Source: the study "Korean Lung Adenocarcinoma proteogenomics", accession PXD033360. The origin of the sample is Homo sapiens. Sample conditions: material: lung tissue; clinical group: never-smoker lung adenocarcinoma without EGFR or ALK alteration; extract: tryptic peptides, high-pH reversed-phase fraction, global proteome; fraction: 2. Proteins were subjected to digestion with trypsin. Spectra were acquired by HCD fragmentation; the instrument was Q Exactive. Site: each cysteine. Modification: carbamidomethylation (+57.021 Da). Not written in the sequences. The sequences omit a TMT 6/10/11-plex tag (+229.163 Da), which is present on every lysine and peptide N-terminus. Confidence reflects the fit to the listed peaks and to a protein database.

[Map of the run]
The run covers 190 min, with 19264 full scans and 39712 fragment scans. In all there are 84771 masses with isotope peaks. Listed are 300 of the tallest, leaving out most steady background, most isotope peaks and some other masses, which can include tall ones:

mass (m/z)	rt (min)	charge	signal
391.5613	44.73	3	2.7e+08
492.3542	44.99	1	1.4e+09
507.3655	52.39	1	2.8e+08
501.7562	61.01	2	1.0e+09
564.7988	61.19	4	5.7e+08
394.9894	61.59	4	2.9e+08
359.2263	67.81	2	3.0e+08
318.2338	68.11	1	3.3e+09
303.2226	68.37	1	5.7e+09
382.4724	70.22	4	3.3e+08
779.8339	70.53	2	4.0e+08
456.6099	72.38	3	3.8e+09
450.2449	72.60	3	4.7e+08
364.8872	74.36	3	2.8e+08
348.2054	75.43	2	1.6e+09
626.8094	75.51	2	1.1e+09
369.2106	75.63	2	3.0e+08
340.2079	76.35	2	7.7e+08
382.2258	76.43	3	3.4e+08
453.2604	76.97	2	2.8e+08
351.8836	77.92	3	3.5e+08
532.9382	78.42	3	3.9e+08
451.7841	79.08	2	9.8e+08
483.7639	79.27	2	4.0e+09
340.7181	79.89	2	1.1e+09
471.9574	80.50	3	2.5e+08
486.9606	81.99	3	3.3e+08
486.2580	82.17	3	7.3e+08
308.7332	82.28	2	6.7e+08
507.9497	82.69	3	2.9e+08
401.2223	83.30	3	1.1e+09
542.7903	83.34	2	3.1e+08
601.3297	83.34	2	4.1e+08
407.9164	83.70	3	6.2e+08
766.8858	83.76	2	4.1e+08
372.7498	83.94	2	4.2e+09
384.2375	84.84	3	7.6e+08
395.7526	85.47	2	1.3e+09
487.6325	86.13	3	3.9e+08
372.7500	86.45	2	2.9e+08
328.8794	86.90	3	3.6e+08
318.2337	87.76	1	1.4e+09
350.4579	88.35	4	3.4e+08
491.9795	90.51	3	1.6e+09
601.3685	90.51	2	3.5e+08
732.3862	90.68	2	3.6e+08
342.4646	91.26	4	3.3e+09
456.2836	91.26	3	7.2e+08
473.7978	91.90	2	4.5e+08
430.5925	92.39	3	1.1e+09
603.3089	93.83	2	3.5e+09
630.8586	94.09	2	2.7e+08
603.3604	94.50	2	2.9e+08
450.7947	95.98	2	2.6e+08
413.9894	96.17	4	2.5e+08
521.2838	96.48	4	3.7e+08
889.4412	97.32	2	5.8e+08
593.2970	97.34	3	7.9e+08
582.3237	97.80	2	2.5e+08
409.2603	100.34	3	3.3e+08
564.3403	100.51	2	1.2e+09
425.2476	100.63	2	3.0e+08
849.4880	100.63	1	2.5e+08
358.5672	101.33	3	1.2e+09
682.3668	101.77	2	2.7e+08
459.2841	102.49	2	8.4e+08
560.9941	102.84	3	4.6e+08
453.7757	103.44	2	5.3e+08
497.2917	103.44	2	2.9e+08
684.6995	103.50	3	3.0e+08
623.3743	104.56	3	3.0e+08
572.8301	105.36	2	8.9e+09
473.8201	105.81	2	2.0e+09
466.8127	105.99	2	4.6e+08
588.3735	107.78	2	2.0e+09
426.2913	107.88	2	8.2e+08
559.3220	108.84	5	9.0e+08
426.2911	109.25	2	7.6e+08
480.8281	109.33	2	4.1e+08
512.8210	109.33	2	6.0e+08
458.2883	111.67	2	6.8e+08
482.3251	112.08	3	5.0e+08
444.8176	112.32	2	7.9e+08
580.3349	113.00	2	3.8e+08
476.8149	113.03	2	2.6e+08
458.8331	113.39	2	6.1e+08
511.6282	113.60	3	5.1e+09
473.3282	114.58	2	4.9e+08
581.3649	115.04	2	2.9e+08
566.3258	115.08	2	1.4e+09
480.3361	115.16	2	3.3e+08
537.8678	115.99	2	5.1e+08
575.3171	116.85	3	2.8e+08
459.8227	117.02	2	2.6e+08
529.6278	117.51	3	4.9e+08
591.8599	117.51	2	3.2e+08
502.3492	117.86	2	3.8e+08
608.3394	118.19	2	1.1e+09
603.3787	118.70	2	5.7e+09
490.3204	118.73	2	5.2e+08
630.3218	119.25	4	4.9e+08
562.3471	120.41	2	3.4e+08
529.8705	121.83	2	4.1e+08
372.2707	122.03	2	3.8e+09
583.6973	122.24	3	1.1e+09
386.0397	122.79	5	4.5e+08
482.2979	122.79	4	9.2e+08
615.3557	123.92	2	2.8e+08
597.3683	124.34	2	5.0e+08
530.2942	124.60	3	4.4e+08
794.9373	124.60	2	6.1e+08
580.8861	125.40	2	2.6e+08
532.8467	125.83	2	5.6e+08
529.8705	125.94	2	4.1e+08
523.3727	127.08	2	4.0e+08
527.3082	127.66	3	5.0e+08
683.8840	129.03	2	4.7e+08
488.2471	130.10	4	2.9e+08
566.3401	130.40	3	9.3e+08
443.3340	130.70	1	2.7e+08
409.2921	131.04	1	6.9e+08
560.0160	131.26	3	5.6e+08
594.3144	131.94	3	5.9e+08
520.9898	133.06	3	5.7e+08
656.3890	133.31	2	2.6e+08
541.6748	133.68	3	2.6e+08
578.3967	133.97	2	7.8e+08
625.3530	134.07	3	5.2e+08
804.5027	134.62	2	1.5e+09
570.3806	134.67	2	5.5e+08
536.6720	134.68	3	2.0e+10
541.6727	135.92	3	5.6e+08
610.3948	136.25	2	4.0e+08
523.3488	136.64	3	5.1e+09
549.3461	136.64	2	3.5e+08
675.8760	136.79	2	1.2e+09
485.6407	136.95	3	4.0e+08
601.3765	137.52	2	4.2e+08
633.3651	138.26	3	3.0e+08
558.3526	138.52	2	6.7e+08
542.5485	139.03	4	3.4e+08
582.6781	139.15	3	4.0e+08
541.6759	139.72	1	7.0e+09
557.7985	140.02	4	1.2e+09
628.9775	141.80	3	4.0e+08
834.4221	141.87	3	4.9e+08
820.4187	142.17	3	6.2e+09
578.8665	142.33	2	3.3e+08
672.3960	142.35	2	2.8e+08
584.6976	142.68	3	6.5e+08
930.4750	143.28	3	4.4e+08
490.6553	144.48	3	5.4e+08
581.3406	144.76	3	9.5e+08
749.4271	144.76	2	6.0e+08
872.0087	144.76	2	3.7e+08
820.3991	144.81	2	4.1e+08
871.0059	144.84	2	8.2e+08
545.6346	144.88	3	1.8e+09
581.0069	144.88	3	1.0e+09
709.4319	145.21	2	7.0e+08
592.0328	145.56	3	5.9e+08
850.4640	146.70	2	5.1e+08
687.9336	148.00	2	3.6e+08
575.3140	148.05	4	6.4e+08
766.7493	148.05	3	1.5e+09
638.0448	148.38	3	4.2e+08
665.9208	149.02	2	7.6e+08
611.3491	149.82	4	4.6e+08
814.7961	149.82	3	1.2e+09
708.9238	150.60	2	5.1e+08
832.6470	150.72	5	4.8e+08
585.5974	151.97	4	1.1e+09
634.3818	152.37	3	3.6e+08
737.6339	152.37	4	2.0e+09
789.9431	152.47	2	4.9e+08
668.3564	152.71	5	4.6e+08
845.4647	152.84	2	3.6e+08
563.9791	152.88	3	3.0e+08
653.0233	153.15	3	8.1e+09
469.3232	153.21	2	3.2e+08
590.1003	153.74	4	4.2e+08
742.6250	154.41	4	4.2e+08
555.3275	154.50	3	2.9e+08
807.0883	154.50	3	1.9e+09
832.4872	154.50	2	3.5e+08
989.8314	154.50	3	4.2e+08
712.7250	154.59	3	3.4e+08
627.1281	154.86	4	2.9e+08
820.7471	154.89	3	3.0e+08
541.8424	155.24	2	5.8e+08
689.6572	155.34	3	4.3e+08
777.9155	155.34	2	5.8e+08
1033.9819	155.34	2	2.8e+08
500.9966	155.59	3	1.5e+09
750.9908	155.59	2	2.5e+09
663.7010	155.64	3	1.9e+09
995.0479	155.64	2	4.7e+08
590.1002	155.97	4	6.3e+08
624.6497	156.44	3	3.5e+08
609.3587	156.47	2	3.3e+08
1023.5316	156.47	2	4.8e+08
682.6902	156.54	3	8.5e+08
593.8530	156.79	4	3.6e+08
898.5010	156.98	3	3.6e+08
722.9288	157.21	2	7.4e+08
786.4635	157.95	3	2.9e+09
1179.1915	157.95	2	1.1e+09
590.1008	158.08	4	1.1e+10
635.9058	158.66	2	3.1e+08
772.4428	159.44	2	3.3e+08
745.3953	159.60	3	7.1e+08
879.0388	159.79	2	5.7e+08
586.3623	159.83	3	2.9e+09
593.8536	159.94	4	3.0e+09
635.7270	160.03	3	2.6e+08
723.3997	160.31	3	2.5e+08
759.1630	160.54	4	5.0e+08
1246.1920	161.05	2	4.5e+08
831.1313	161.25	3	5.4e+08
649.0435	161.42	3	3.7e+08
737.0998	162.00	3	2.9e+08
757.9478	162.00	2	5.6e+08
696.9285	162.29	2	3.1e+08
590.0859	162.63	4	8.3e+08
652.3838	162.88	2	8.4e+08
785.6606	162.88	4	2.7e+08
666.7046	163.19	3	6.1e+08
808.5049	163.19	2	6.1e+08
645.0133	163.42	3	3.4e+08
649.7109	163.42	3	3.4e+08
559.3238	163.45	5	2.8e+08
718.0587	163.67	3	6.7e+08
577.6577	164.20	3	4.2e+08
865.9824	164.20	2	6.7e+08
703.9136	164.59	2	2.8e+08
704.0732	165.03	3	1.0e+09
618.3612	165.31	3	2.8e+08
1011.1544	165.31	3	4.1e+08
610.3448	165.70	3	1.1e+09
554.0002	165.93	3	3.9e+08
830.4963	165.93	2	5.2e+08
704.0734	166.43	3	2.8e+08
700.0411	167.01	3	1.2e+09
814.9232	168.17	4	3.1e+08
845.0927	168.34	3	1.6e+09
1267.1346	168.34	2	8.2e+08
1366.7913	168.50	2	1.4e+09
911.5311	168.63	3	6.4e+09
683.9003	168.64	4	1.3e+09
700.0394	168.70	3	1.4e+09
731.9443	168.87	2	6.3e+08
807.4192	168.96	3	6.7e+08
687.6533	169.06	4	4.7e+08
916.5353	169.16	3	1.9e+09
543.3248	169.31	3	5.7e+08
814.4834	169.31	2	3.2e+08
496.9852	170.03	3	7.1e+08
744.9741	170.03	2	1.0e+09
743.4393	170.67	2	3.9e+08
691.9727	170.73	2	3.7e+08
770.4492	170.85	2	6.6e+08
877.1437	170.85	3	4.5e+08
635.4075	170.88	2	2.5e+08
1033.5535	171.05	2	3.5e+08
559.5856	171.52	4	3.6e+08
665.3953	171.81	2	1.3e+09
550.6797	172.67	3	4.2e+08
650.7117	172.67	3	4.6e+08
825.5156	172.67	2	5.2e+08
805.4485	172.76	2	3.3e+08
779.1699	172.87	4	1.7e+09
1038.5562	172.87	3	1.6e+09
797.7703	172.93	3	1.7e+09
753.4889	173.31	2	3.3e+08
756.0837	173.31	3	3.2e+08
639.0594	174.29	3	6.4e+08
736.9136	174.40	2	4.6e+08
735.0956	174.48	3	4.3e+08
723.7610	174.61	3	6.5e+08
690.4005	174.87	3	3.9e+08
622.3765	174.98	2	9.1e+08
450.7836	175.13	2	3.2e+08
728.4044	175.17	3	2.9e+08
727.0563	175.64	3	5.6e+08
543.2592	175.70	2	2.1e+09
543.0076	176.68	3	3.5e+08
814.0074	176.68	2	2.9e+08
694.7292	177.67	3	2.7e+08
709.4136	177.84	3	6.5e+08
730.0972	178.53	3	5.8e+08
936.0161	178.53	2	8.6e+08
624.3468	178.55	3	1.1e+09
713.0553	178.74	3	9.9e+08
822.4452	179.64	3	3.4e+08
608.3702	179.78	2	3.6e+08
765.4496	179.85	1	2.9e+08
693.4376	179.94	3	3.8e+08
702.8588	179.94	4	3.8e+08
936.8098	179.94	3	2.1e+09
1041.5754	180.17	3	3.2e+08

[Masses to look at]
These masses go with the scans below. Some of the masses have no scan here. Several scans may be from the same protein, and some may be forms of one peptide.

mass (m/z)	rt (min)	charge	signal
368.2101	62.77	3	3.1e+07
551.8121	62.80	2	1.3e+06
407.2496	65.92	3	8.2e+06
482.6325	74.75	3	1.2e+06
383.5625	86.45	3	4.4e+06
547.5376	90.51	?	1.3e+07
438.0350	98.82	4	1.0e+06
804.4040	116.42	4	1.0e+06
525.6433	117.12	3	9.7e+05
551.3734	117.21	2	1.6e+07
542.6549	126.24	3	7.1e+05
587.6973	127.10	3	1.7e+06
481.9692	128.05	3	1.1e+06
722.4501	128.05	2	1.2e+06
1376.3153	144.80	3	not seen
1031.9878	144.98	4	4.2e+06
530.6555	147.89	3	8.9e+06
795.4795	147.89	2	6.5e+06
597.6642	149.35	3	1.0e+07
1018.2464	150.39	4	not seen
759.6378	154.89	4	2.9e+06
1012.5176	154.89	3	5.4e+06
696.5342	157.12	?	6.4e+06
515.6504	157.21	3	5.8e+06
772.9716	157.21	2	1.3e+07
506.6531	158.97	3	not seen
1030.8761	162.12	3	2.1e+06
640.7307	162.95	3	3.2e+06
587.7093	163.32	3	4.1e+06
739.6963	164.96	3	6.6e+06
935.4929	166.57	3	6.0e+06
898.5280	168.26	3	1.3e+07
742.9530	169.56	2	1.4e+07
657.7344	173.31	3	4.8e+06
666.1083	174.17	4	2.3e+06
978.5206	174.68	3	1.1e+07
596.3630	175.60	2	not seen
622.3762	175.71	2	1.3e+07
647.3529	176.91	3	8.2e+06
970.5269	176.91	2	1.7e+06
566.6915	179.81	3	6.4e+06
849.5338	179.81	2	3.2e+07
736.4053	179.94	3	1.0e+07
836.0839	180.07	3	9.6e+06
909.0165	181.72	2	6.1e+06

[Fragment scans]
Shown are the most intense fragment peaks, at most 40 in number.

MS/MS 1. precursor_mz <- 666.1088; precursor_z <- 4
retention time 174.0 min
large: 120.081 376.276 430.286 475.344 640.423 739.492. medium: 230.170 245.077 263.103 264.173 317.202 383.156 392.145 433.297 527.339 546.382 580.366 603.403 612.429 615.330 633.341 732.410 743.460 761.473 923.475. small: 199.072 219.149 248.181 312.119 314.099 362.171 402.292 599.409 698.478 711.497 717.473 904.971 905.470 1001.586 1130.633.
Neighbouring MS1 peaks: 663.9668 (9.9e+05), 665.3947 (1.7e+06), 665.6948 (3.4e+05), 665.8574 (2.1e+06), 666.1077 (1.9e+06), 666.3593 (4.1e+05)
Assigned peaks: 376.276 = y1 +K, 475.344 = y2 +V, 546.382 = y3 +A, 603.403 = y4 +G, 761.473 = y6 +GT, 317.202 = b1 +S, 430.286 = b2 +L, 527.339 = b3 +P, 640.423 = b4 +I, 739.492 = b5 +V, 1001.586 = b7 +FD, 1130.633 = b8 +E, 743.460 = y6-18, 402.292 = a2, 612.429 = a4, 711.497 = a5, 245.077 = DE internal, 263.103 = FD internal, 362.171 = VFD internal, 392.145 = FDE internal, 120.081 = imm. F, 230.170 = tag ion
First choice: SLPIVFDEFVDM(+15.99)DFGTGAVK (confidence 90%)
Protein: Valine--tRNA ligase (VARS1, P26640)

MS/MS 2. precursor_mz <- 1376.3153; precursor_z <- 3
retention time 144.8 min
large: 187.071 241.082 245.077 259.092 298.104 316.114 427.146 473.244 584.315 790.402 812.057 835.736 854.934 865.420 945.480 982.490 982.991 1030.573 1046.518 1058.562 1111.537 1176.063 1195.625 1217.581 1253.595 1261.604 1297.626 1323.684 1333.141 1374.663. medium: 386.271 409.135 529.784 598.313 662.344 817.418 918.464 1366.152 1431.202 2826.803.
Assigned peaks: 386.271 = b1 +R, 817.418 = b5, 945.480 = b6 +Q, 473.244 = b6^2, 1058.562 = b7 +L, 529.784 = b7^2, 1195.625 = b8 +H, 598.313 = b8^2, 1323.684 = b9 +Q, 662.344 = b9^2, 790.402 = b11^2 +QQ, 918.464 = b13^2 +QQ, 982.490 = b14^2 +Q, 1046.518 = b15^2 +Q, 1261.604 = b19^2, 245.077 = y2-18, 1217.581 = b18-17^2, 1374.663 = b22-17^2, 1431.202 = b23-17^2, 1030.573 = a7, 187.071 = GE internal, 241.082 = EE-18 internal, 259.092 = EE internal, 298.104 = GEE-18 internal, 316.114 = GEE internal, 982.991 = b14^2 M+1
First choice: RAACEQLHQQQQQQQEETAAATLLLQGEEEGEED with an M+2 precursor (confidence 65%); or RAACEQLHQQQQQQQ(+0.98)EETAAATLLLQGEEEGEED with an M+1 precursor (confidence 15%); or RAACEQLHQQQQQQ(+0.98)QEETAAATLLLQGEEEGEED with an M+1 precursor (confidence 5%)
Protein: Transcriptional activator protein Pur-alpha (PURA, Q00577)

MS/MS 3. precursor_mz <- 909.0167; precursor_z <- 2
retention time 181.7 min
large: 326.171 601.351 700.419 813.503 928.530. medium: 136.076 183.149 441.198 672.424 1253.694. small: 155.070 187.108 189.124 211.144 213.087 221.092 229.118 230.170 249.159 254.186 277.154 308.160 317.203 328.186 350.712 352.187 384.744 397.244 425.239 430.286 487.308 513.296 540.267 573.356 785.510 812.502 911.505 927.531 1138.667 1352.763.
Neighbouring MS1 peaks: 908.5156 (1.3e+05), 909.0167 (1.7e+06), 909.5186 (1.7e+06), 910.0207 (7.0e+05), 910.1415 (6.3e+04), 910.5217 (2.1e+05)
Assigned peaks: 189.124 = y2 +GI, 352.187 = y3 +Y, 317.203 = b1 +S, 430.286 = b2 +L, 487.308 = b3 +G, 601.351 = b4 +N, 700.419 = b5 +V, 813.503 = b6 +I, 928.530 = b7 +D, 1138.667 = b9 +PL, 1253.694 = b10 +D, 1352.763 = b11 +V, 911.505 = b7-17, 573.356 = a4, 672.424 = a5, 785.510 = a6, 183.149 = PL-28 internal, 211.144 = PL internal, 213.087 = DP internal, 221.092 = YG internal, 229.118 = ID internal, 249.159 = IY-28 internal, 277.154 = IY internal, 326.171 = IDP internal, 328.186 = VID internal, 425.239 = VIDP internal, 441.198 = DPLD internal, 136.076 = imm. Y, 230.170 = tag ion
First choice: SLGNVIDPLDVIYGI (confidence 99%)
Protein: Valine--tRNA ligase (VARS1, P26640)

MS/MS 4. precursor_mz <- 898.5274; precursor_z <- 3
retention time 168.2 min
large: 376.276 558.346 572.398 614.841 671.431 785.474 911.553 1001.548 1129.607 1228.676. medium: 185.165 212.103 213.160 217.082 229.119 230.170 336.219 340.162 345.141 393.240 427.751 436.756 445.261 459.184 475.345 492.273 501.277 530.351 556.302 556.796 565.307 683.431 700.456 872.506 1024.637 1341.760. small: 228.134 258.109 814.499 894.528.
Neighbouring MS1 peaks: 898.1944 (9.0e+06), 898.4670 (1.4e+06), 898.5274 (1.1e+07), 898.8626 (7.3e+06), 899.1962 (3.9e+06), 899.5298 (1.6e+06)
Assigned peaks: 376.276 = y1 +K, 475.345 = y2 +V, 572.398 = y3 +P, 700.456 = y4 +Q, 814.499 = y5 +N, 911.553 = y6 +P, 1024.637 = y7 +L, 445.261 = b2 +TN, 558.346 = b3 +I, 671.431 = b4 +L, 785.474 = b5 +N, 872.506 = b6 +S, 1001.548 = b7 +E, 1129.607 = b8 +Q, 1228.676 = b9 +V, 1341.760 = b10 +I, 683.431 = y4-17, 894.528 = y6-17, 530.351 = a3, 185.165 = VI-28 internal, 212.103 = PN internal, 213.160 = VI internal, 217.082 = SE internal, 228.134 = NI internal, 229.119 = VE internal, 258.109 = EQ internal, 340.162 = PNQ internal, 345.141 = SEQ internal, 459.184 = NSEQ internal, 230.170 = tag ion
First choice: TNILNSEQVIVEVLPNQPVK with an M+1 precursor (confidence 99%)
Protein: Structural maintenance of chromosomes flexible hinge domain-containing protein 1 (SMCHD1, A6NHR9)

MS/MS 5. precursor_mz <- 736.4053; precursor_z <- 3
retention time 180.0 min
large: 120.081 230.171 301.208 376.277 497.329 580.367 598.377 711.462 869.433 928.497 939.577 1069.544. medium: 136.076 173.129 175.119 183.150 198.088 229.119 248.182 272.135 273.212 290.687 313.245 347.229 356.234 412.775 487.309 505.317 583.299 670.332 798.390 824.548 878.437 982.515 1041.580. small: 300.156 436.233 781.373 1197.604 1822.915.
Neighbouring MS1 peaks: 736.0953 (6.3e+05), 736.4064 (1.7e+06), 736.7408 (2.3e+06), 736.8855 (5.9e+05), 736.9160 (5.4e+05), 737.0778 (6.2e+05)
Assigned peaks: 175.119 = y1 +R, 436.233 = y3 +FN, 583.299 = y4 +F, 670.332 = y5 +S, 798.390 = y6 +Q, 869.433 = y7 +A, 982.515 = y8 +L, 1069.544 = y9 +S, 1197.604 = y10 +Q, 301.208 = b1 +A, 497.329 = b3 +PV, 598.377 = b4 +T, 711.462 = b5 +L, 824.548 = b6 +L, 939.577 = b7 +D, 272.135 = y2-17, 580.367 = b4-18, 273.212 = a1, 229.119 = LD internal, 300.156 = LDA internal, 120.081 = imm. F, 230.171 = tag ion
First choice: APVTLLDAQSLAQSFFNR (confidence 99%)
Protein: Protein phosphatase 1F (PPM1F, P49593)

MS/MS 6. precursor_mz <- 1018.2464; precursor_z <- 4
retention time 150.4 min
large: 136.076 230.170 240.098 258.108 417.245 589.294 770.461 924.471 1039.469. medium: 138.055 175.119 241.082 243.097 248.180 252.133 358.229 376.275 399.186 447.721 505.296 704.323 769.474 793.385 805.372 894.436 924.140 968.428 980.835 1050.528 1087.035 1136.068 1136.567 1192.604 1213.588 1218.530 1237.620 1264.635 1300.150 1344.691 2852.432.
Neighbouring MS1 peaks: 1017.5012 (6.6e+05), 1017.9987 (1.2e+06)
Assigned peaks: 175.119 = y1 +R, 417.245 = y3 +LE, 589.294 = y5 +GD, 704.323 = y6 +D, 805.372 = y7 +T, 968.428 = y8 +Y, 1039.469 = y9 +A, 358.229 = b1 +Q, 505.296 = b2 +F, 793.385 = b4 +CQ, 894.436 = b5 +T, 1050.528 = b7 +VG, 1213.588 = b8 +Y, 1136.068 = b17^2, 1192.604 = b18^2 +L, 1264.635 = b20^2 +SG, 1300.150 = b21^2 +A, 136.076 = imm. Y, 230.170 = tag ion, 1136.567 = b17^2 M+1
First choice: QFCQTVGYPCVVRPSYVLSGAAM(+15.99)NVAYTDGDLER with an M+1 precursor (confidence 95%)
Protein: Multifunctional protein CAD (CAD, P27708)

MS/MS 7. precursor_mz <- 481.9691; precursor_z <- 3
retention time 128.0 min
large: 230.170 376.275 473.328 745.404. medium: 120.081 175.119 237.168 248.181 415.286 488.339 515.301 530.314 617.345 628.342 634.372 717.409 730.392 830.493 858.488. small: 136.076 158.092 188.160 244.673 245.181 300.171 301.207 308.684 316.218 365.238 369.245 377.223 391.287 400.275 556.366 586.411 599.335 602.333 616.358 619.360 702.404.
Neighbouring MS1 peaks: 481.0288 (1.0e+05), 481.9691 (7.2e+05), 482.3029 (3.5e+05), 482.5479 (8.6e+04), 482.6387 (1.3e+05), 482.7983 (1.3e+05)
Assigned peaks: 376.275 = y1 +K, 473.328 = y2 +P, 237.168 = y2^2, 586.411 = y3 +L, 616.358 = b3 +ERT, 308.684 = b3^2, 745.404 = b4 +E, 858.488 = b5 +L, 599.335 = b3-17, 300.171 = b3-17^2, 717.409 = a4, 830.493 = a5, 230.170 = tag ion
First choice: ERTELLPK (confidence 95%)
Protein: 3'-5' RNA helicase YTHDC2 (YTHDC2, Q9H6S0)

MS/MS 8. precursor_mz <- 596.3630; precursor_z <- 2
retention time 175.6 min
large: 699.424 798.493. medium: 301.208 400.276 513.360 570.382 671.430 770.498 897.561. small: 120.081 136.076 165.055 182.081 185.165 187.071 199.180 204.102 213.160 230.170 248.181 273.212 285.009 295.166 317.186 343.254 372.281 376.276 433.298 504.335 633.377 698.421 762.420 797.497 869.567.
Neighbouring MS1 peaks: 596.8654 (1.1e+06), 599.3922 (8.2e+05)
Assigned peaks: 182.081 = y1 +Y, 295.166 = y2 +L, 301.208 = b1 +A, 400.276 = b2 +V, 513.360 = b3 +L, 570.382 = b4 +G, 699.424 = b5 +E, 798.493 = b6 +V, 897.561 = b7 +V, 273.212 = a1, 372.281 = a2, 671.430 = a5, 770.498 = a6, 869.567 = a7, 185.165 = VL-28 internal, 187.071 = GE internal, 213.160 = VL internal, 136.076 = imm. Y, 230.170 = tag ion
First choice: AVLGEVVLY (confidence 99%)
Protein: Valine--tRNA ligase (VARS1, P26640)

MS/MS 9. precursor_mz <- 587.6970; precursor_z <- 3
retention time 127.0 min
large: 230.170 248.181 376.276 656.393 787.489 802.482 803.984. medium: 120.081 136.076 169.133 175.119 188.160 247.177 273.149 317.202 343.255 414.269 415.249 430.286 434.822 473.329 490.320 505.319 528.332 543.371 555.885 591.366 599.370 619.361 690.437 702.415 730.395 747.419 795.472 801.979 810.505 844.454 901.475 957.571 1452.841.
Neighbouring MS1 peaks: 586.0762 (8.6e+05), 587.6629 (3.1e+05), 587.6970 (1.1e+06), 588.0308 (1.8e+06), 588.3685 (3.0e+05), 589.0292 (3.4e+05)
Assigned peaks: 376.276 = y1 +K, 490.320 = y2 +N, 591.366 = y3 +T, 690.437 = y4 +V, 787.489 = y5 +P, 317.202 = b1 +S, 430.286 = b2 +L, 543.371 = b3 +I, 414.269 = b5^2 +QR, 810.505 = b5-17, 957.571 = b6-17, 120.081 = imm. F, 230.170 = tag ion
First choice: SLIQRFPVTNK (confidence 99%)
Protein: 3'-5' RNA helicase YTHDC2 (YTHDC2, Q9H6S0)

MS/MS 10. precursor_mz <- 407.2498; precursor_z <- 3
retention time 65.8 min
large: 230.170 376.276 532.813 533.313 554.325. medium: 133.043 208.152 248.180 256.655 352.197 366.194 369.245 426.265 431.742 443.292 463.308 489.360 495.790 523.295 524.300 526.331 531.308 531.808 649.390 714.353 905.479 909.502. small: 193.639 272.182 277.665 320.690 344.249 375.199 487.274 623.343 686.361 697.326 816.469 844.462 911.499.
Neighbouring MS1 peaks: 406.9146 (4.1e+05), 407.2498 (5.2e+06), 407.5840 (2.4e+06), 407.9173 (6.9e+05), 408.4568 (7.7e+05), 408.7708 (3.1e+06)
Assigned peaks: 376.276 = y1 +K, 489.360 = y2 +I, 649.390 = y3 +C, 443.292 = b2 +GR, 366.194 = b5^2 +GAC, 844.462 = b6 +I, 426.265 = b2-17, 554.325 = b4-17, 277.665 = b4-17^2, 714.353 = b5-17, 816.469 = a6, 133.043 = imm. C(cam), 230.170 = tag ion
First choice: GRGACIK (confidence 70%)
Protein: Palmitoyltransferase ZDHHC1 (ZDHHC1, Q8WTX9), if the peptide is right

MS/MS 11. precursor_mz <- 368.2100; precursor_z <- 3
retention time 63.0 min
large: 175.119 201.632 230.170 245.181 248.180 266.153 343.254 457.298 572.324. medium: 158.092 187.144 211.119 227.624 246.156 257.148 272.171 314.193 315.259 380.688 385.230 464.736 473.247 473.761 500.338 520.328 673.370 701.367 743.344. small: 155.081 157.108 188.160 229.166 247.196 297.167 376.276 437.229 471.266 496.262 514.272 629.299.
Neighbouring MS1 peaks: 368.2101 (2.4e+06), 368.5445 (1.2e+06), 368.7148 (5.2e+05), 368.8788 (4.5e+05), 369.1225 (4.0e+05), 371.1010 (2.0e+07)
Assigned peaks: 175.119 = y1 +R, 201.632 = y3^2 +AR, 266.153 = y4^2 +E, 380.688 = y6^2 +ND, 343.254 = b1 +L, 457.298 = b2 +N, 572.324 = b3 +D, 701.367 = b4 +E, 157.108 = y1-18, 158.092 = y1-17, 314.193 = y2-17, 385.230 = y3-17, 514.272 = y4-17, 257.148 = y4-18^2, 629.299 = y5-17, 743.344 = y6-17, 315.259 = a1, 673.370 = a4, 230.170 = tag ion
First choice: LNDEARR (confidence 99%)
Protein: Protein FAM3C (FAM3C, Q92520)

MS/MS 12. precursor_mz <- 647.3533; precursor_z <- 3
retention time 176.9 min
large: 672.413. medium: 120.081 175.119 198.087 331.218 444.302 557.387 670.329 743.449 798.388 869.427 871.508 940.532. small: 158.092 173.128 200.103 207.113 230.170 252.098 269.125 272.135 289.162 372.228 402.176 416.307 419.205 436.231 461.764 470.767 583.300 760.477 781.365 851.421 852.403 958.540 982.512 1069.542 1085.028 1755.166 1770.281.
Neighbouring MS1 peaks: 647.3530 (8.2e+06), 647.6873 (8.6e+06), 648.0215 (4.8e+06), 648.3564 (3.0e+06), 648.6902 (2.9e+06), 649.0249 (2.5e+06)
Relative to scan 5, this peptide measures about 267.16 Da lighter. Shared peaks include scan 5's y1, y3, y4, y5, y6, y7, y8 and y9. Moved by the same mass: scan 5's b4 to 331.218 (b1 here), b5 to 444.302 (b2 here), b6 to 557.387 (b3 here), b7 to 672.413 (b4 here).
Assigned peaks: 175.119 = y1 +R, 289.162 = y2 +N, 436.231 = y3 +F, 583.300 = y4 +F, 670.329 = y5 +S, 798.388 = y6 +Q, 869.427 = y7 +A, 982.512 = y8 +L, 1069.542 = y9 +S, 331.218 = b1 +T, 444.302 = b2 +L, 557.387 = b3 +L, 672.413 = b4 +D, 743.449 = b5 +A, 871.508 = b6 +Q, 958.540 = b7 +S, 158.092 = y1-17, 272.135 = y2-17, 419.205 = y3-17, 781.365 = y6-17, 851.421 = y7-18, 852.403 = y7-17, 940.532 = b7-18, 416.307 = a2, 200.103 = AQ internal, 120.081 = imm. F, 230.170 = tag ion
First choice: TLLDAQSLAQSFFNR (confidence 99%)
Protein: Protein phosphatase 1F (PPM1F, P49593)

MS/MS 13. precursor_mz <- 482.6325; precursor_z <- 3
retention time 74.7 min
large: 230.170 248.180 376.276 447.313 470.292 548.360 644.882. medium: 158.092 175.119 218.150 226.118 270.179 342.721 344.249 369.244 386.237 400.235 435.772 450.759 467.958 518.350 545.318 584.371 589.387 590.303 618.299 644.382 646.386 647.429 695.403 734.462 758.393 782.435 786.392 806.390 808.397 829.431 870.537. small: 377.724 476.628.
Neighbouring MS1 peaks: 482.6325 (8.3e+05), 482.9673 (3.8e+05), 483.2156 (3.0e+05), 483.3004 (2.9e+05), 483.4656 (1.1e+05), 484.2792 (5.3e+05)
Assigned peaks: 376.276 = y1 +K, 447.313 = y2 +A, 548.360 = y3 +T, 647.429 = y4 +V, 734.462 = y5 +S, 584.371 = b3 +RTP, 400.235 = b5^2 +QS, 470.292 = b2-17, 695.403 = b4-17, 782.435 = b5-17, 476.628 = prec-18^3, 226.118 = PQ internal, 230.170 = tag ion
First choice: RTPQSVTAK (confidence 99%)
Protein: Protein LYRIC (MTDH, Q86UE4)

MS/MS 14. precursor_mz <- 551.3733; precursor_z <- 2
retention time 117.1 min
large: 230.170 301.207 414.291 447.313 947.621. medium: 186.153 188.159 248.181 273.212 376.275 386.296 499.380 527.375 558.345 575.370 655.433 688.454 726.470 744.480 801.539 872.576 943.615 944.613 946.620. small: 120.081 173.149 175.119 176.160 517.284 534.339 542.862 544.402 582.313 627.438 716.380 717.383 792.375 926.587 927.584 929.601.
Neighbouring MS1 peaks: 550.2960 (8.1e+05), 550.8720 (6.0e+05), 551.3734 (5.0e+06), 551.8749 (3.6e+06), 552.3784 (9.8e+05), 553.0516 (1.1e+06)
Assigned peaks: none
First choice: unidentified

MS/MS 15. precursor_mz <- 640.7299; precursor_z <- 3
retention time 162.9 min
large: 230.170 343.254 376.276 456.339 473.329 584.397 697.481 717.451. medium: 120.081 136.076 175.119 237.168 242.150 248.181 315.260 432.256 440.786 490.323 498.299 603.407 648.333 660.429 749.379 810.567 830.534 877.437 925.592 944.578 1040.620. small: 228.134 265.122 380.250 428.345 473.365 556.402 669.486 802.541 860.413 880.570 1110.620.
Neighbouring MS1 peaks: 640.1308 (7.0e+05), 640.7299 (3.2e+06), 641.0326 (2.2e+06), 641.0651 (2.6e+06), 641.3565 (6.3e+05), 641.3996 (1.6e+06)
Assigned peaks: 376.276 = y1 +K, 498.299 = y6^2, 343.254 = b1 +L, 456.339 = b2 +L, 584.397 = b3 +Q, 697.481 = b4 +L, 925.592 = b6 +EV, 315.260 = a1, 428.345 = a2, 556.402 = a3, 669.486 = a4, 120.081 = imm. F, 230.170 = tag ion
First choice: LLQLEVQSTFRK (confidence 65%)
Protein: Protein FAM186A (FAM186A, A6NE01), if the peptide is right

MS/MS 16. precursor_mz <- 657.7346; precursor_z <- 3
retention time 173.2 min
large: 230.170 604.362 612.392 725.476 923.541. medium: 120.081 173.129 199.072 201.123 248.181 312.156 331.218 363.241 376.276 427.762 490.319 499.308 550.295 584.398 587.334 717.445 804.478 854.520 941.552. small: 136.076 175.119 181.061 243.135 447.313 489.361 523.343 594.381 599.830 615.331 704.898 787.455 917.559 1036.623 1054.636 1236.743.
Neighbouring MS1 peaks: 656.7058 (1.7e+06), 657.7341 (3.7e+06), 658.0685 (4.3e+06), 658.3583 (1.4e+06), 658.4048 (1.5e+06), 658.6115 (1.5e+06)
Assigned peaks: 376.276 = y1 +K, 490.319 = y2 +N, 604.362 = y3 +N, 717.445 = y4 +I, 804.478 = y5 +S, 917.559 = y6 +I, 331.218 = b1 +T, 499.308 = b3 +PA, 612.392 = b4 +I, 725.476 = b5 +L, 854.520 = b6 +E, 941.552 = b7 +S, 1054.636 = b8 +L, 587.334 = y3-17, 787.455 = y5-17, 594.381 = b4-18, 923.541 = b7-18, 1036.623 = b8-18, 1236.743 = b10-18, 584.398 = a4, 173.129 = SL-28 internal, 201.123 = SL internal, 243.135 = LE internal, 230.170 = tag ion
First choice: TPAILESLISINNK (confidence 99%)
Protein: Serine/threonine-protein kinase mTOR (MTOR, P42345)

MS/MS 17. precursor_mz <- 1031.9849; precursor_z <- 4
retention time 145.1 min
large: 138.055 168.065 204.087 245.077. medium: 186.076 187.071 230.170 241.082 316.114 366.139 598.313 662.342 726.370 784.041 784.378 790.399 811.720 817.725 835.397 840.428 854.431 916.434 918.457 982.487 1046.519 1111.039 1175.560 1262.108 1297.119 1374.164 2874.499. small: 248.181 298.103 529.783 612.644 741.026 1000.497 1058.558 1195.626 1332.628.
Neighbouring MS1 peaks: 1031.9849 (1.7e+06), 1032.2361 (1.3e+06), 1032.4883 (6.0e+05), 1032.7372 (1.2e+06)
Assigned peaks: 1058.558 = b7, 529.783 = b7^2, 1195.626 = b8 +H, 598.313 = b8^2, 662.342 = b9^2 +Q, 726.370 = b10^2 +Q, 790.399 = b11^2 +Q, 854.431 = b12^2 +Q, 918.457 = b13^2 +Q, 612.644 = b13^3, 982.487 = b14^2 +Q, 1046.519 = b15^2 +Q, 1111.039 = b16^2 +E, 741.026 = b16^3, 1175.560 = b17^2 +E, 784.041 = b17^3, 817.725 = b18^3 +T, 1297.119 = b20^2 +AA, 1332.628 = b21^2 +A, 245.077 = y2-18, 1374.164 = b22-18^2, 187.071 = GE internal, 298.103 = GEE-18 internal, 316.114 = GEE internal, 230.170 = tag ion, 784.378 = b17^3 M+1
First choice: RAACEQLHQQQQQQQEETAAATLLLQGEEEGEED (confidence 90%)
Protein: Transcriptional activator protein Pur-alpha (PURA, Q00577)

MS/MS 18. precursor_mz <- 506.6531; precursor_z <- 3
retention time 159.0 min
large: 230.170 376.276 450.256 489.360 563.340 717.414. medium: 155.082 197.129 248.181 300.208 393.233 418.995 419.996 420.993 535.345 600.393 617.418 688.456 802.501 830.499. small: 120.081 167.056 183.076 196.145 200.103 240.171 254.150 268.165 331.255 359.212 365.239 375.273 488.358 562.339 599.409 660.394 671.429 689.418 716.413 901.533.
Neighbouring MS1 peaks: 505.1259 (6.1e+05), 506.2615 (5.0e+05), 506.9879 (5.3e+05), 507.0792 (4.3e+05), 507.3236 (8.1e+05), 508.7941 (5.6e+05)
Assigned peaks: 376.276 = y1 +K, 489.360 = y2 +L, 617.418 = y3 +Q, 688.456 = y4 +A, 393.233 = b1 +Y, 450.256 = b2 +G, 563.340 = b3 +L, 660.394 = b4 +P, 717.414 = b5 +G, 830.499 = b6 +L, 901.533 = b7 +A, 599.409 = y3-18, 600.393 = y3-17, 671.429 = y4-17, 365.239 = a1, 535.345 = a3, 689.418 = a5, 802.501 = a6, 155.082 = PG internal, 200.103 = AQ internal, 268.165 = GLP internal, 230.170 = tag ion
First choice: YGLPGLAQLK (confidence 99%)
Protein: Endonuclease G, mitochondrial (ENDOG, Q14249)

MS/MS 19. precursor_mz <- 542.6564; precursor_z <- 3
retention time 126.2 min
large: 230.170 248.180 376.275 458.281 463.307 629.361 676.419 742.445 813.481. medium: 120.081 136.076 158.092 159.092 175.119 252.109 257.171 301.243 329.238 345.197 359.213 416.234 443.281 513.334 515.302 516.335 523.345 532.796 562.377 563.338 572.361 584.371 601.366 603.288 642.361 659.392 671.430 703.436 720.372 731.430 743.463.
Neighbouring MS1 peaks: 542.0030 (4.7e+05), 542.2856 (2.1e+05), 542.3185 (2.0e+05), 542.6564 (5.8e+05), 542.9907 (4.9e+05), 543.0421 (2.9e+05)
Assigned peaks: 376.275 = y1 +K, 463.307 = y2 +S, 562.377 = y3 +V, 676.419 = y4 +N, 329.238 = b1 +V, 443.281 = b2 +N, 629.361 = b3 +W, 742.445 = b4 +L, 813.481 = b5 +A, 532.796 = b7^2 +HN, 659.392 = y4-17, 301.243 = a1, 601.366 = a3, 252.109 = HN internal, 159.092 = imm. W, 230.170 = tag ion
First choice: VNWLAHNVSK (confidence 99%)
Protein: Phosphatidylinositol 4,5-bisphosphate 3-kinase catalytic subunit delta isoform (PIK3CD, O00329)

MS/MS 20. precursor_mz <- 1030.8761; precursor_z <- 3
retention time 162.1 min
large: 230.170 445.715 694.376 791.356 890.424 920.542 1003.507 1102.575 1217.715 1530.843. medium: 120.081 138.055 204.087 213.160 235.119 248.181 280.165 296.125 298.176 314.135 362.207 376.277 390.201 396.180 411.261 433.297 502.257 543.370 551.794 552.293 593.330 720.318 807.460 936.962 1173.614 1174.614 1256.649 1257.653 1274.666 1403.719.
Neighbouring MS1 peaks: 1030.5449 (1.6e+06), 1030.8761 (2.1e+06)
Assigned peaks: 376.277 = y1 +K, 433.297 = y2 +G, 593.330 = y3 +C, 694.376 = y4 +T, 807.460 = y5 +I, 920.542 = y6 +L, 1217.715 = y9 +PTV, 1530.843 = y12 +PTD, 390.201 = b1 +C, 720.318 = b4 +SNE, 791.356 = b5 +A, 890.424 = b6 +V, 1003.507 = b7 +L, 1102.575 = b8 +V, 1173.614 = b9 +A, 1274.666 = b10 +T, 1256.649 = b10-18, 1403.719 = b11-18, 362.207 = a1, 213.160 = VL internal, 235.119 = HP internal, 280.165 = PTV-18 internal, 296.125 = PTD-18 internal, 298.176 = PTV internal, 314.135 = PTD internal, 411.261 = PTVL internal, 120.081 = imm. F, 230.170 = tag ion, 1174.614 = b9 M+1, 1257.653 = b10-18 M+1
First choice: CSNEAVLVATFHPTDPTVLITCGK with an M+2 precursor (confidence 99%)
Protein: Echinoderm microtubule-associated protein-like 2 (EML2, O95834)

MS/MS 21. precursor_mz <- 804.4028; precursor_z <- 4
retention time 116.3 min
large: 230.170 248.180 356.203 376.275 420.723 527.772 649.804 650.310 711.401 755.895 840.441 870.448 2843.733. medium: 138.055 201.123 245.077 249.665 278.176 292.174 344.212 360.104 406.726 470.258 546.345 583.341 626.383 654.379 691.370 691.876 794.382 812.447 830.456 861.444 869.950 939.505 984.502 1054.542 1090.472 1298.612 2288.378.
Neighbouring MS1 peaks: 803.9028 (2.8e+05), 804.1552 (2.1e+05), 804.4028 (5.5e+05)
Assigned peaks: 376.275 = y1 +K, 794.382 = y4 +ECE, 691.370 = y7^2 +TKE, 755.895 = y8^2 +E, 869.950 = y10^2 +EV, 344.212 = b1 +N, 861.444 = y10-17^2, 583.341 = b4-64, 654.379 = b5-64, 711.401 = b6-64, 840.441 = b7-64, 939.505 = b8-64, 1298.612 = b11-64, 230.170 = tag ion, 691.876 = y7^2 M+1, 870.448 = y10^2 M+1
First choice: NM(+15.99)VGAGEVDEDLEVETKEECEK with an M+1 precursor (confidence 85%)
Protein: Splicing factor 45 (RBM17, Q96I25)

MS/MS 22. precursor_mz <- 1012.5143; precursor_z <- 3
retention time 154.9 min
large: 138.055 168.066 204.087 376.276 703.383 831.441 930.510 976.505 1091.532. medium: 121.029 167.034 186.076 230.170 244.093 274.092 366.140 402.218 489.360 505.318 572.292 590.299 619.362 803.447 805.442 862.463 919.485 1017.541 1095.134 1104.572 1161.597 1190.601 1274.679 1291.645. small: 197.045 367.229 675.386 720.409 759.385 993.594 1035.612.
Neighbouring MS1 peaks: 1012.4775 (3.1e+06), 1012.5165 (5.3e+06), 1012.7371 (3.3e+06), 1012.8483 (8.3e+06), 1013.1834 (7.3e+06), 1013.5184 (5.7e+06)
Assigned peaks: 376.276 = y1 +K, 505.318 = y2 +E, 619.362 = y3 +N, 805.442 = y4 +W, 862.463 = y5 +G, 919.485 = y6 +G, 976.505 = y7 +G, 1091.532 = y8 +N(+0.98), 1190.601 = y9 +V, 1291.645 = y10 +T, 402.218 = b2 +GD, 590.299 = b4 +ST, 703.383 = b5 +L, 831.441 = b6 +Q, 930.510 = b7 +V, 1017.541 = b8 +S, 1104.572 = b9 +S, 1161.597 = b10 +G, 1274.679 = b11 +L, 572.292 = b4-18, 675.386 = a5, 803.447 = a6, 244.093 = NE internal, 230.170 = tag ion
First choice: GDSTLQVSSGLNENLTVN(+0.98)GGGWNEK (confidence 99%)
Protein: Protein LYRIC (MTDH, Q86UE4)

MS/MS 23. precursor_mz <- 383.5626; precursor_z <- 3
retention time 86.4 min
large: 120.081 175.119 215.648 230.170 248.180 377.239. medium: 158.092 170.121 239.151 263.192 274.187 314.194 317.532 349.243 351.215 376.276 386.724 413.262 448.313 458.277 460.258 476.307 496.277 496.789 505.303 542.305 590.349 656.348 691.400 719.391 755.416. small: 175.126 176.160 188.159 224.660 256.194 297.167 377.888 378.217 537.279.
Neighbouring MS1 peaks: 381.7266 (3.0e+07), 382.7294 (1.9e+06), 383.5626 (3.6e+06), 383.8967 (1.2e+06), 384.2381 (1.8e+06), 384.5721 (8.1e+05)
Assigned peaks: 175.119 = y1 +R, 215.648 = y3^2 +VR, 386.724 = y6^2 +VNE, 377.239 = b1 +F, 476.307 = b2 +V, 590.349 = b3 +N, 719.391 = b4 +E, 158.092 = y1-17, 314.194 = y2-17, 413.262 = y3-17, 542.305 = y4-17, 656.348 = y5-17, 755.416 = y6-17, 349.243 = a1, 448.313 = a2, 691.400 = a4, 377.888 = prec-17^3, 120.081 = imm. F, 230.170 = tag ion
First choice: FVNEVRR (confidence 98%)
Protein: V-type proton ATPase 116 kDa subunit a 1 (ATP6V0A1, Q93050) (or a close relative)

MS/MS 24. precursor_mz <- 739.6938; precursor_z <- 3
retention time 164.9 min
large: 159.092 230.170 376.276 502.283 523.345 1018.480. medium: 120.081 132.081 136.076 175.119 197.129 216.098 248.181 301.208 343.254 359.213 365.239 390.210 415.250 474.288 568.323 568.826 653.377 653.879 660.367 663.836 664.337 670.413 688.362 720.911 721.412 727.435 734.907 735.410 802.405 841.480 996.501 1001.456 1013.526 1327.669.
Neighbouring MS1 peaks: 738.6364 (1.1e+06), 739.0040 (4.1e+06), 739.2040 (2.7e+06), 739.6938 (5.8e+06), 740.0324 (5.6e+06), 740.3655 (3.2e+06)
Assigned peaks: 376.276 = y1 +K, 523.345 = y2 +F, 670.413 = y3 +F, 727.435 = y4 +G, 841.480 = y5 +N, 1013.526 = y7 +GD, 301.208 = b1 +A, 415.250 = b2 +N, 502.283 = b3 +S, 688.362 = b4 +W, 802.405 = b5 +N, 1018.480 = b7 +TD, 996.501 = y7-17, 1001.456 = b7-17, 474.288 = a3, 660.367 = a4, 216.098 = NT internal, 120.081 = imm. F, 159.092 = imm. W, 230.170 = tag ion
First choice: ANSWNTDWGDNGFFK (confidence 99%)
Protein: Cathepsin B (CTSB, P07858)

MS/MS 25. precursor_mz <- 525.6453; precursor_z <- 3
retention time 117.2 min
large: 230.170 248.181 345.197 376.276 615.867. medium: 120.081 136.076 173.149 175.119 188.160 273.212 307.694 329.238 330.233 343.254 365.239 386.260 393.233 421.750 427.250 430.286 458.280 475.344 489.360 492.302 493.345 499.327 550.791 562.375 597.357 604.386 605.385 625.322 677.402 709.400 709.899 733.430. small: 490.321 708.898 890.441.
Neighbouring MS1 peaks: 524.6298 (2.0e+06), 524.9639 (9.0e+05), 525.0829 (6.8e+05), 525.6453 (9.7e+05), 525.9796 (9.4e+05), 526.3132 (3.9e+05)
Assigned peaks: 376.276 = y1 +K, 475.344 = y2 +V, 604.386 = y3 +E, 733.430 = y4 +E, 615.867 = y8^2, 345.197 = b1 +D, 458.280 = b2 +I, 307.694 = b3^2 +R, 421.750 = b5^2 +ID, 550.791 = b7^2 +EE, 597.357 = b3-17, 430.286 = a2, 230.170 = tag ion
First choice: DIRIDEEVK (confidence 99%)
Protein: 3'-5' RNA helicase YTHDC2 (YTHDC2, Q9H6S0)

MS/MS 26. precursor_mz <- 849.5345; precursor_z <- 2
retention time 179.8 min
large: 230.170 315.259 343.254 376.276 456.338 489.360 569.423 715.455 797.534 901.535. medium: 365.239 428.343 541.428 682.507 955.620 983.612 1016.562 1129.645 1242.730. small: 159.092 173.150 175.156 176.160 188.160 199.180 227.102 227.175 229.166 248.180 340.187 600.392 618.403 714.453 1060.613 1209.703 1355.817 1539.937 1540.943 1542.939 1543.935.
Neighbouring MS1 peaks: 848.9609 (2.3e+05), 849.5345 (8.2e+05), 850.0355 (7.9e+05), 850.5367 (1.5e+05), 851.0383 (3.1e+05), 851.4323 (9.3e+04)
Assigned peaks: 376.276 = y1 +K, 489.360 = y2 +L, 618.403 = y3 +E, 715.455 = y4 +P, 901.535 = y5 +W, 1016.562 = y6 +D, 1129.645 = y7 +I, 1242.730 = y8 +L, 1355.817 = y9 +L, 343.254 = b1 +L, 456.338 = b2 +L, 569.423 = b3 +L, 682.507 = b4 +I, 797.534 = b5 +D, 983.612 = b6 +W, 1209.703 = b8 +PE, 600.392 = y3-18, 315.259 = a1, 428.343 = a2, 541.428 = a3, 955.620 = a6, 199.180 = LL-28 internal, 227.102 = PE internal, 227.175 = LL internal, 340.187 = PEL internal, 159.092 = imm. W, 230.170 = tag ion
First choice: LLLIDWPELK (confidence 99%)
Protein: Structural maintenance of chromosomes flexible hinge domain-containing protein 1 (SMCHD1, A6NHR9)

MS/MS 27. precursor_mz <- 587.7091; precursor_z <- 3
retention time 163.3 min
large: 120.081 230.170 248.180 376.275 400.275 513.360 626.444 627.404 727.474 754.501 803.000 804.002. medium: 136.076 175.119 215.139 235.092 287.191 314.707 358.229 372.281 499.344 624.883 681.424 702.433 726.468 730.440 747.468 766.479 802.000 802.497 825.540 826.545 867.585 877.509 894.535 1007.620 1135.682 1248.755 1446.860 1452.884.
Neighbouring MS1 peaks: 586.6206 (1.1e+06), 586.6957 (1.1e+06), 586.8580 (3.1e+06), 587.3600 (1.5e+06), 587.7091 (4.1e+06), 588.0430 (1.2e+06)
Assigned peaks: 376.275 = y1 +K, 747.468 = y5, 894.535 = y6 +F, 1007.620 = y7 +L, 1135.682 = y8 +Q, 1248.755 = y9 +L, 624.883 = y9^2, 681.424 = y10^2 +L, 287.191 = b1 +G, 400.275 = b2 +I, 513.360 = b3 +L, 626.444 = b4 +L, 754.501 = b5 +Q, 867.585 = b6 +L, 730.440 = y5-17, 877.509 = y6-17, 372.281 = a2, 120.081 = imm. F, 230.170 = tag ion
First choice: GILLQLFGGTRK (confidence 99%)
Protein: DNA replication licensing factor MCM4 (MCM4, P33991)

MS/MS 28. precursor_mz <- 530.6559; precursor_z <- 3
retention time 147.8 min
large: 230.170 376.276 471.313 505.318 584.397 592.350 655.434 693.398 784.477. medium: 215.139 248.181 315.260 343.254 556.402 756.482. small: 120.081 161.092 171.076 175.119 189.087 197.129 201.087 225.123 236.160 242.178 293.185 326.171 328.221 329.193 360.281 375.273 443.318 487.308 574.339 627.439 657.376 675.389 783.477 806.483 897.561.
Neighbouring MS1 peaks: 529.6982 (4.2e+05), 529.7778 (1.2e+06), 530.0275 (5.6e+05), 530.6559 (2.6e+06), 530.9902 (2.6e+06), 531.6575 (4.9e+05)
Assigned peaks: 376.276 = y1 +K, 505.318 = y2 +E, 592.350 = y3 +S, 693.398 = y4 +T, 806.483 = y5 +I, 343.254 = b1 +I, 471.313 = b2 +Q, 584.397 = b3 +L, 655.434 = b4 +A, 784.477 = b5 +E, 897.561 = b6 +I, 487.308 = y2-18, 574.339 = y3-18, 675.389 = y4-18, 315.260 = a1, 443.318 = a2, 556.402 = a3, 627.439 = a4, 756.482 = a5, 161.092 = TS-28 internal, 171.076 = TS-18 internal, 189.087 = TS internal, 197.129 = IT-18 internal, 201.087 = AE internal, 215.139 = IT internal, 230.170 = tag ion
First choice: IQLAEITSEK (confidence 99%)
Protein: GRIP and coiled-coil domain-containing protein 2 (GCC2, Q8IWJ2)

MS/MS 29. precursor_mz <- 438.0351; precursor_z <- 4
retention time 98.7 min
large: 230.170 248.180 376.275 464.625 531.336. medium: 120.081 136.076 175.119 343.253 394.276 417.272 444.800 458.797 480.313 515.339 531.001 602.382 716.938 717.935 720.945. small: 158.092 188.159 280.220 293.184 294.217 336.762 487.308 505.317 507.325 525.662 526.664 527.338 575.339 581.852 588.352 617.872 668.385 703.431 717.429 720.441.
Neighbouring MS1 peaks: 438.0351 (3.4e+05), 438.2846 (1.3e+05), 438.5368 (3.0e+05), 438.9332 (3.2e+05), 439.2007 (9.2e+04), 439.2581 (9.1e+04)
Assigned peaks: 376.275 = y1 +K, 417.272 = y5^2, 581.852 = y8^2 +LSE, 294.217 = b1^2 +K, 394.276 = b3^2 +LS, 458.797 = b4^2 +E, 515.339 = b5^2 +L, 602.382 = y3-17, 703.431 = y4-17, 230.170 = tag ion
First choice: KLSELTSRK (confidence 98%)
Protein: LIM and senescent cell antigen-like-containing domain protein 2 (LIMS2, Q7Z4I7)

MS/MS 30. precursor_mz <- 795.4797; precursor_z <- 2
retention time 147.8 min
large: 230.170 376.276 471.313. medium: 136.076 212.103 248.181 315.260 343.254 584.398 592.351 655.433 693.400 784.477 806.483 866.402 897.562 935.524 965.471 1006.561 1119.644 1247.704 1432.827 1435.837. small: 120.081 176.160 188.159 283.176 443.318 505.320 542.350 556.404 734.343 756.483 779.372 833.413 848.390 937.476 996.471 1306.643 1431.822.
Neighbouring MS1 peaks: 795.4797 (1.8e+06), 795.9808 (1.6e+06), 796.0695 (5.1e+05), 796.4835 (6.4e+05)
The same neutral mass as scan 28, in a different charge state and at about the same time. Shared peaks include that scan's b4, b5, b6, y1, y2, y3, y4 and y5.
Assigned peaks: 376.276 = y1 +K, 505.320 = y2 +E, 592.351 = y3 +S, 693.400 = y4 +T, 806.483 = y5 +I, 935.524 = y6 +E, 1006.561 = y7 +A, 1119.644 = y8 +L, 1247.704 = y9 +Q, 343.254 = b1 +I, 471.313 = b2 +Q, 584.398 = b3 +L, 655.433 = b4 +A, 784.477 = b5 +E, 897.562 = b6 +I, 315.260 = a1, 443.318 = a2, 556.404 = a3, 756.483 = a5, 230.170 = tag ion
First choice: IQLAEITSEK (confidence 99%)
Protein: GRIP and coiled-coil domain-containing protein 2 (GCC2, Q8IWJ2)

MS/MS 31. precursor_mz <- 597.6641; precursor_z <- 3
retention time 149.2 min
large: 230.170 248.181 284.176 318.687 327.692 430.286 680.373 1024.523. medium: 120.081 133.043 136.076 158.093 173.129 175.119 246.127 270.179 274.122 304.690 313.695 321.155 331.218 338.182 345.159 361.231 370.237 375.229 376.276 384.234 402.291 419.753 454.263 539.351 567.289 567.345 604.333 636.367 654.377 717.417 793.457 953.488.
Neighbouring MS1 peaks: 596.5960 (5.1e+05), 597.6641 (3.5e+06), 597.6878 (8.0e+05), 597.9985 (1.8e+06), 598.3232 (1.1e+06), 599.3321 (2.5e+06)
Assigned peaks: 175.119 = y1 +R, 338.182 = y2 +Y, 567.289 = y4 +TQ, 680.373 = y5 +L, 793.457 = y6 +L, 953.488 = y7 +C, 1024.523 = y8 +A, 331.218 = b1 +T, 430.286 = b2 +V, 567.345 = b3 +H, 284.176 = b3^2, 654.377 = b4 +S, 327.692 = b4^2, 384.234 = b5^2 +L, 419.753 = b6^2 +A, 158.093 = y1-17, 321.155 = y2-17, 636.367 = b4-18, 318.687 = b4-18^2, 375.229 = b5-18^2, 402.291 = a2, 539.351 = a3, 246.127 = CL-28 internal, 274.122 = CL internal, 345.159 = LAC internal, 133.043 = imm. C(cam), 136.076 = imm. Y, 230.170 = tag ion
First choice: TVHSLACLLTQYR (confidence 99%)
Protein: Multifunctional protein CAD (CAD, P27708)

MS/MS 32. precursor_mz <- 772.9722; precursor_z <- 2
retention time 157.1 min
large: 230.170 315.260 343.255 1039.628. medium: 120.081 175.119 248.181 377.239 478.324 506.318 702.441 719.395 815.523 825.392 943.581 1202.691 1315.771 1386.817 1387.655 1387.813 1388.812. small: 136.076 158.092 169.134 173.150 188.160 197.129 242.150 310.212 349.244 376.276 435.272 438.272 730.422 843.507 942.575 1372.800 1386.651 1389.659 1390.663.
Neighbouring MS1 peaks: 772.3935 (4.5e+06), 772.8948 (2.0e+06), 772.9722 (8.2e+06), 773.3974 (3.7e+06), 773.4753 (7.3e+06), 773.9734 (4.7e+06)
Assigned peaks: 175.119 = y1 +R, 730.422 = y6, 843.507 = y7 +L, 942.575 = y8 +V, 1039.628 = y9 +P, 1202.691 = y10 +Y, 343.255 = b1 +L, 506.318 = b2 +Y, 702.441 = b4 +PV, 815.523 = b5 +L, 943.581 = b6 +Q, 158.092 = y1-17, 315.260 = a1, 478.324 = a2, 169.134 = PV-28 internal, 197.129 = PV internal, 242.150 = LQ internal, 310.212 = PVL internal, 438.272 = PVLQ internal, 136.076 = imm. Y, 230.170 = tag ion
First choice: LYPVLQQSLVR (confidence 99%)
Protein: Exosome complex component MTR3 (EXOSC6, Q5RKV6)

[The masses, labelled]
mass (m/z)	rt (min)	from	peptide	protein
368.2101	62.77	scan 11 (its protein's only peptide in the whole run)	LNDEARR	FAM3C (rests on one peptide)
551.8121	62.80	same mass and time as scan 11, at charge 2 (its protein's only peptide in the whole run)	LNDEARR	FAM3C (rests on one peptide)
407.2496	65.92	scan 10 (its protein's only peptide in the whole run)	GRGACIK (uncertain)	ZDHHC1, if the peptide is right (rests on one peptide)
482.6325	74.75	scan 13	RTPQSVTAK	MTDH
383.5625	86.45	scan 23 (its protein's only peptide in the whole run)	FVNEVRR	ATP6V0A1 (or a close relative) (rests on one peptide)
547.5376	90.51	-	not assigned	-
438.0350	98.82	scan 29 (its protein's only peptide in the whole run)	KLSELTSRK	LIMS2 (rests on one peptide)
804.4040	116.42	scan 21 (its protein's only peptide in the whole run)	NM(+15.99)VGAGEVDEDLEVETKEECEK with an M+1 precursor	RBM17 (rests on one peptide)
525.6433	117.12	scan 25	DIRIDEEVK	YTHDC2
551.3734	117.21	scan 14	not assigned	-
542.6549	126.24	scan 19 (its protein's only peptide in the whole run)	VNWLAHNVSK	PIK3CD (rests on one peptide)
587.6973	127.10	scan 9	SLIQRFPVTNK	YTHDC2
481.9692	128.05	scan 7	ERTELLPK	YTHDC2
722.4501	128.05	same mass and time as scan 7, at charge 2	ERTELLPK	YTHDC2
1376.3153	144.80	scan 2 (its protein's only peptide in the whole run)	RAACEQLHQQQQQQQEETAAATLLLQGEEEGEED with an M+2 precursor (uncertain)	PURA (rests on one peptide)
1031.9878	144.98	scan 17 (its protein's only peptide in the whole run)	RAACEQLHQQQQQQQEETAAATLLLQGEEEGEED	PURA (rests on one peptide)
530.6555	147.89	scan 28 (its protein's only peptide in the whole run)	IQLAEITSEK	GCC2 (rests on one peptide)
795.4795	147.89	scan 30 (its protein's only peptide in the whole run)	IQLAEITSEK	GCC2 (rests on one peptide)
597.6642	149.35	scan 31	TVHSLACLLTQYR	CAD
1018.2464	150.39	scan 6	QFCQTVGYPCVVRPSYVLSGAAM(+15.99)NVAYTDGDLER with an M+1 precursor	CAD
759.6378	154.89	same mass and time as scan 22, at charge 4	GDSTLQVSSGLNENLTVN(+0.98)GGGWNEK	MTDH
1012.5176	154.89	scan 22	GDSTLQVSSGLNENLTVN(+0.98)GGGWNEK	MTDH
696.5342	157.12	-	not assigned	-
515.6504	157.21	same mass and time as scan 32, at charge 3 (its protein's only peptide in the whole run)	LYPVLQQSLVR	EXOSC6 (rests on one peptide)
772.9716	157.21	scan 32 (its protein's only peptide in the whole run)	LYPVLQQSLVR	EXOSC6 (rests on one peptide)
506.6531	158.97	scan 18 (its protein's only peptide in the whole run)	YGLPGLAQLK	ENDOG (rests on one peptide)
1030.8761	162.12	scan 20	CSNEAVLVATFHPTDPTVLITCGK with an M+2 precursor	EML2
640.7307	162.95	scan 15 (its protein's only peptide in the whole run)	LLQLEVQSTFRK (uncertain)	FAM186A, if the peptide is right (rests on one peptide)
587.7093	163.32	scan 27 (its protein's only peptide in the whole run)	GILLQLFGGTRK	MCM4 (rests on one peptide)
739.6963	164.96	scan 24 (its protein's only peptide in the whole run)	ANSWNTDWGDNGFFK	CTSB (rests on one peptide)
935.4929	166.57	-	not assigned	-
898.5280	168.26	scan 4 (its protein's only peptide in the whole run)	TNILNSEQVIVEVLPNQPVK with an M+1 precursor	SMCHD1 (rests on one peptide)
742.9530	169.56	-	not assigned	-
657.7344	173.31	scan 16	TPAILESLISINNK	MTOR
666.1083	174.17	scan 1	SLPIVFDEFVDM(+15.99)DFGTGAVK	VARS1
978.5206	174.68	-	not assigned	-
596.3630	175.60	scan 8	AVLGEVVLY	VARS1
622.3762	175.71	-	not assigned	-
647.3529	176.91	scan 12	TLLDAQSLAQSFFNR	PPM1F
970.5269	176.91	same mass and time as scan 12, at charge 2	TLLDAQSLAQSFFNR	PPM1F
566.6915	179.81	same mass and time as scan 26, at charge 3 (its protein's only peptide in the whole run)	LLLIDWPELK	SMCHD1 (rests on one peptide)
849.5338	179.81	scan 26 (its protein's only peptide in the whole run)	LLLIDWPELK	SMCHD1 (rests on one peptide)
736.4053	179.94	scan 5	APVTLLDAQSLAQSFFNR	PPM1F
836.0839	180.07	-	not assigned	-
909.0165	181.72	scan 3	SLGNVIDPLDVIYGI	VARS1

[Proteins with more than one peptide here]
- Scans 1, 3 and 8: 3 peptides of Valine--tRNA ligase (VARS1, P26640). These scans cover residues 202-210, 572-591 and 866-880 of its 1264 residues.
- Scans 4 and 26: 2 peptides of Structural maintenance of chromosomes flexible hinge domain-containing protein 1 (SMCHD1, A6NHR9). These scans cover residues 1257-1266 and 1471-1490 of its 2005 residues.
- Scans 5 and 12: 2 peptides of Protein phosphatase 1F (PPM1F, P49593). These scans cover residues 115-132 of its 454 residues.
- Scans 6 and 31: 2 peptides of Multifunctional protein CAD (CAD, P27708). These scans cover residues 1076-1109 and 2086-2098 of its 2225 residues.
- Scans 7, 9 and 25: 3 peptides of 3'-5' RNA helicase YTHDC2 (YTHDC2, Q9H6S0). These scans cover residues 38-46 and 129-147 of its 1430 residues.
- Scans 13 and 22: 2 peptides of Protein LYRIC (MTDH, Q86UE4). These scans cover residues 142-150 and 265-289 of its 582 residues.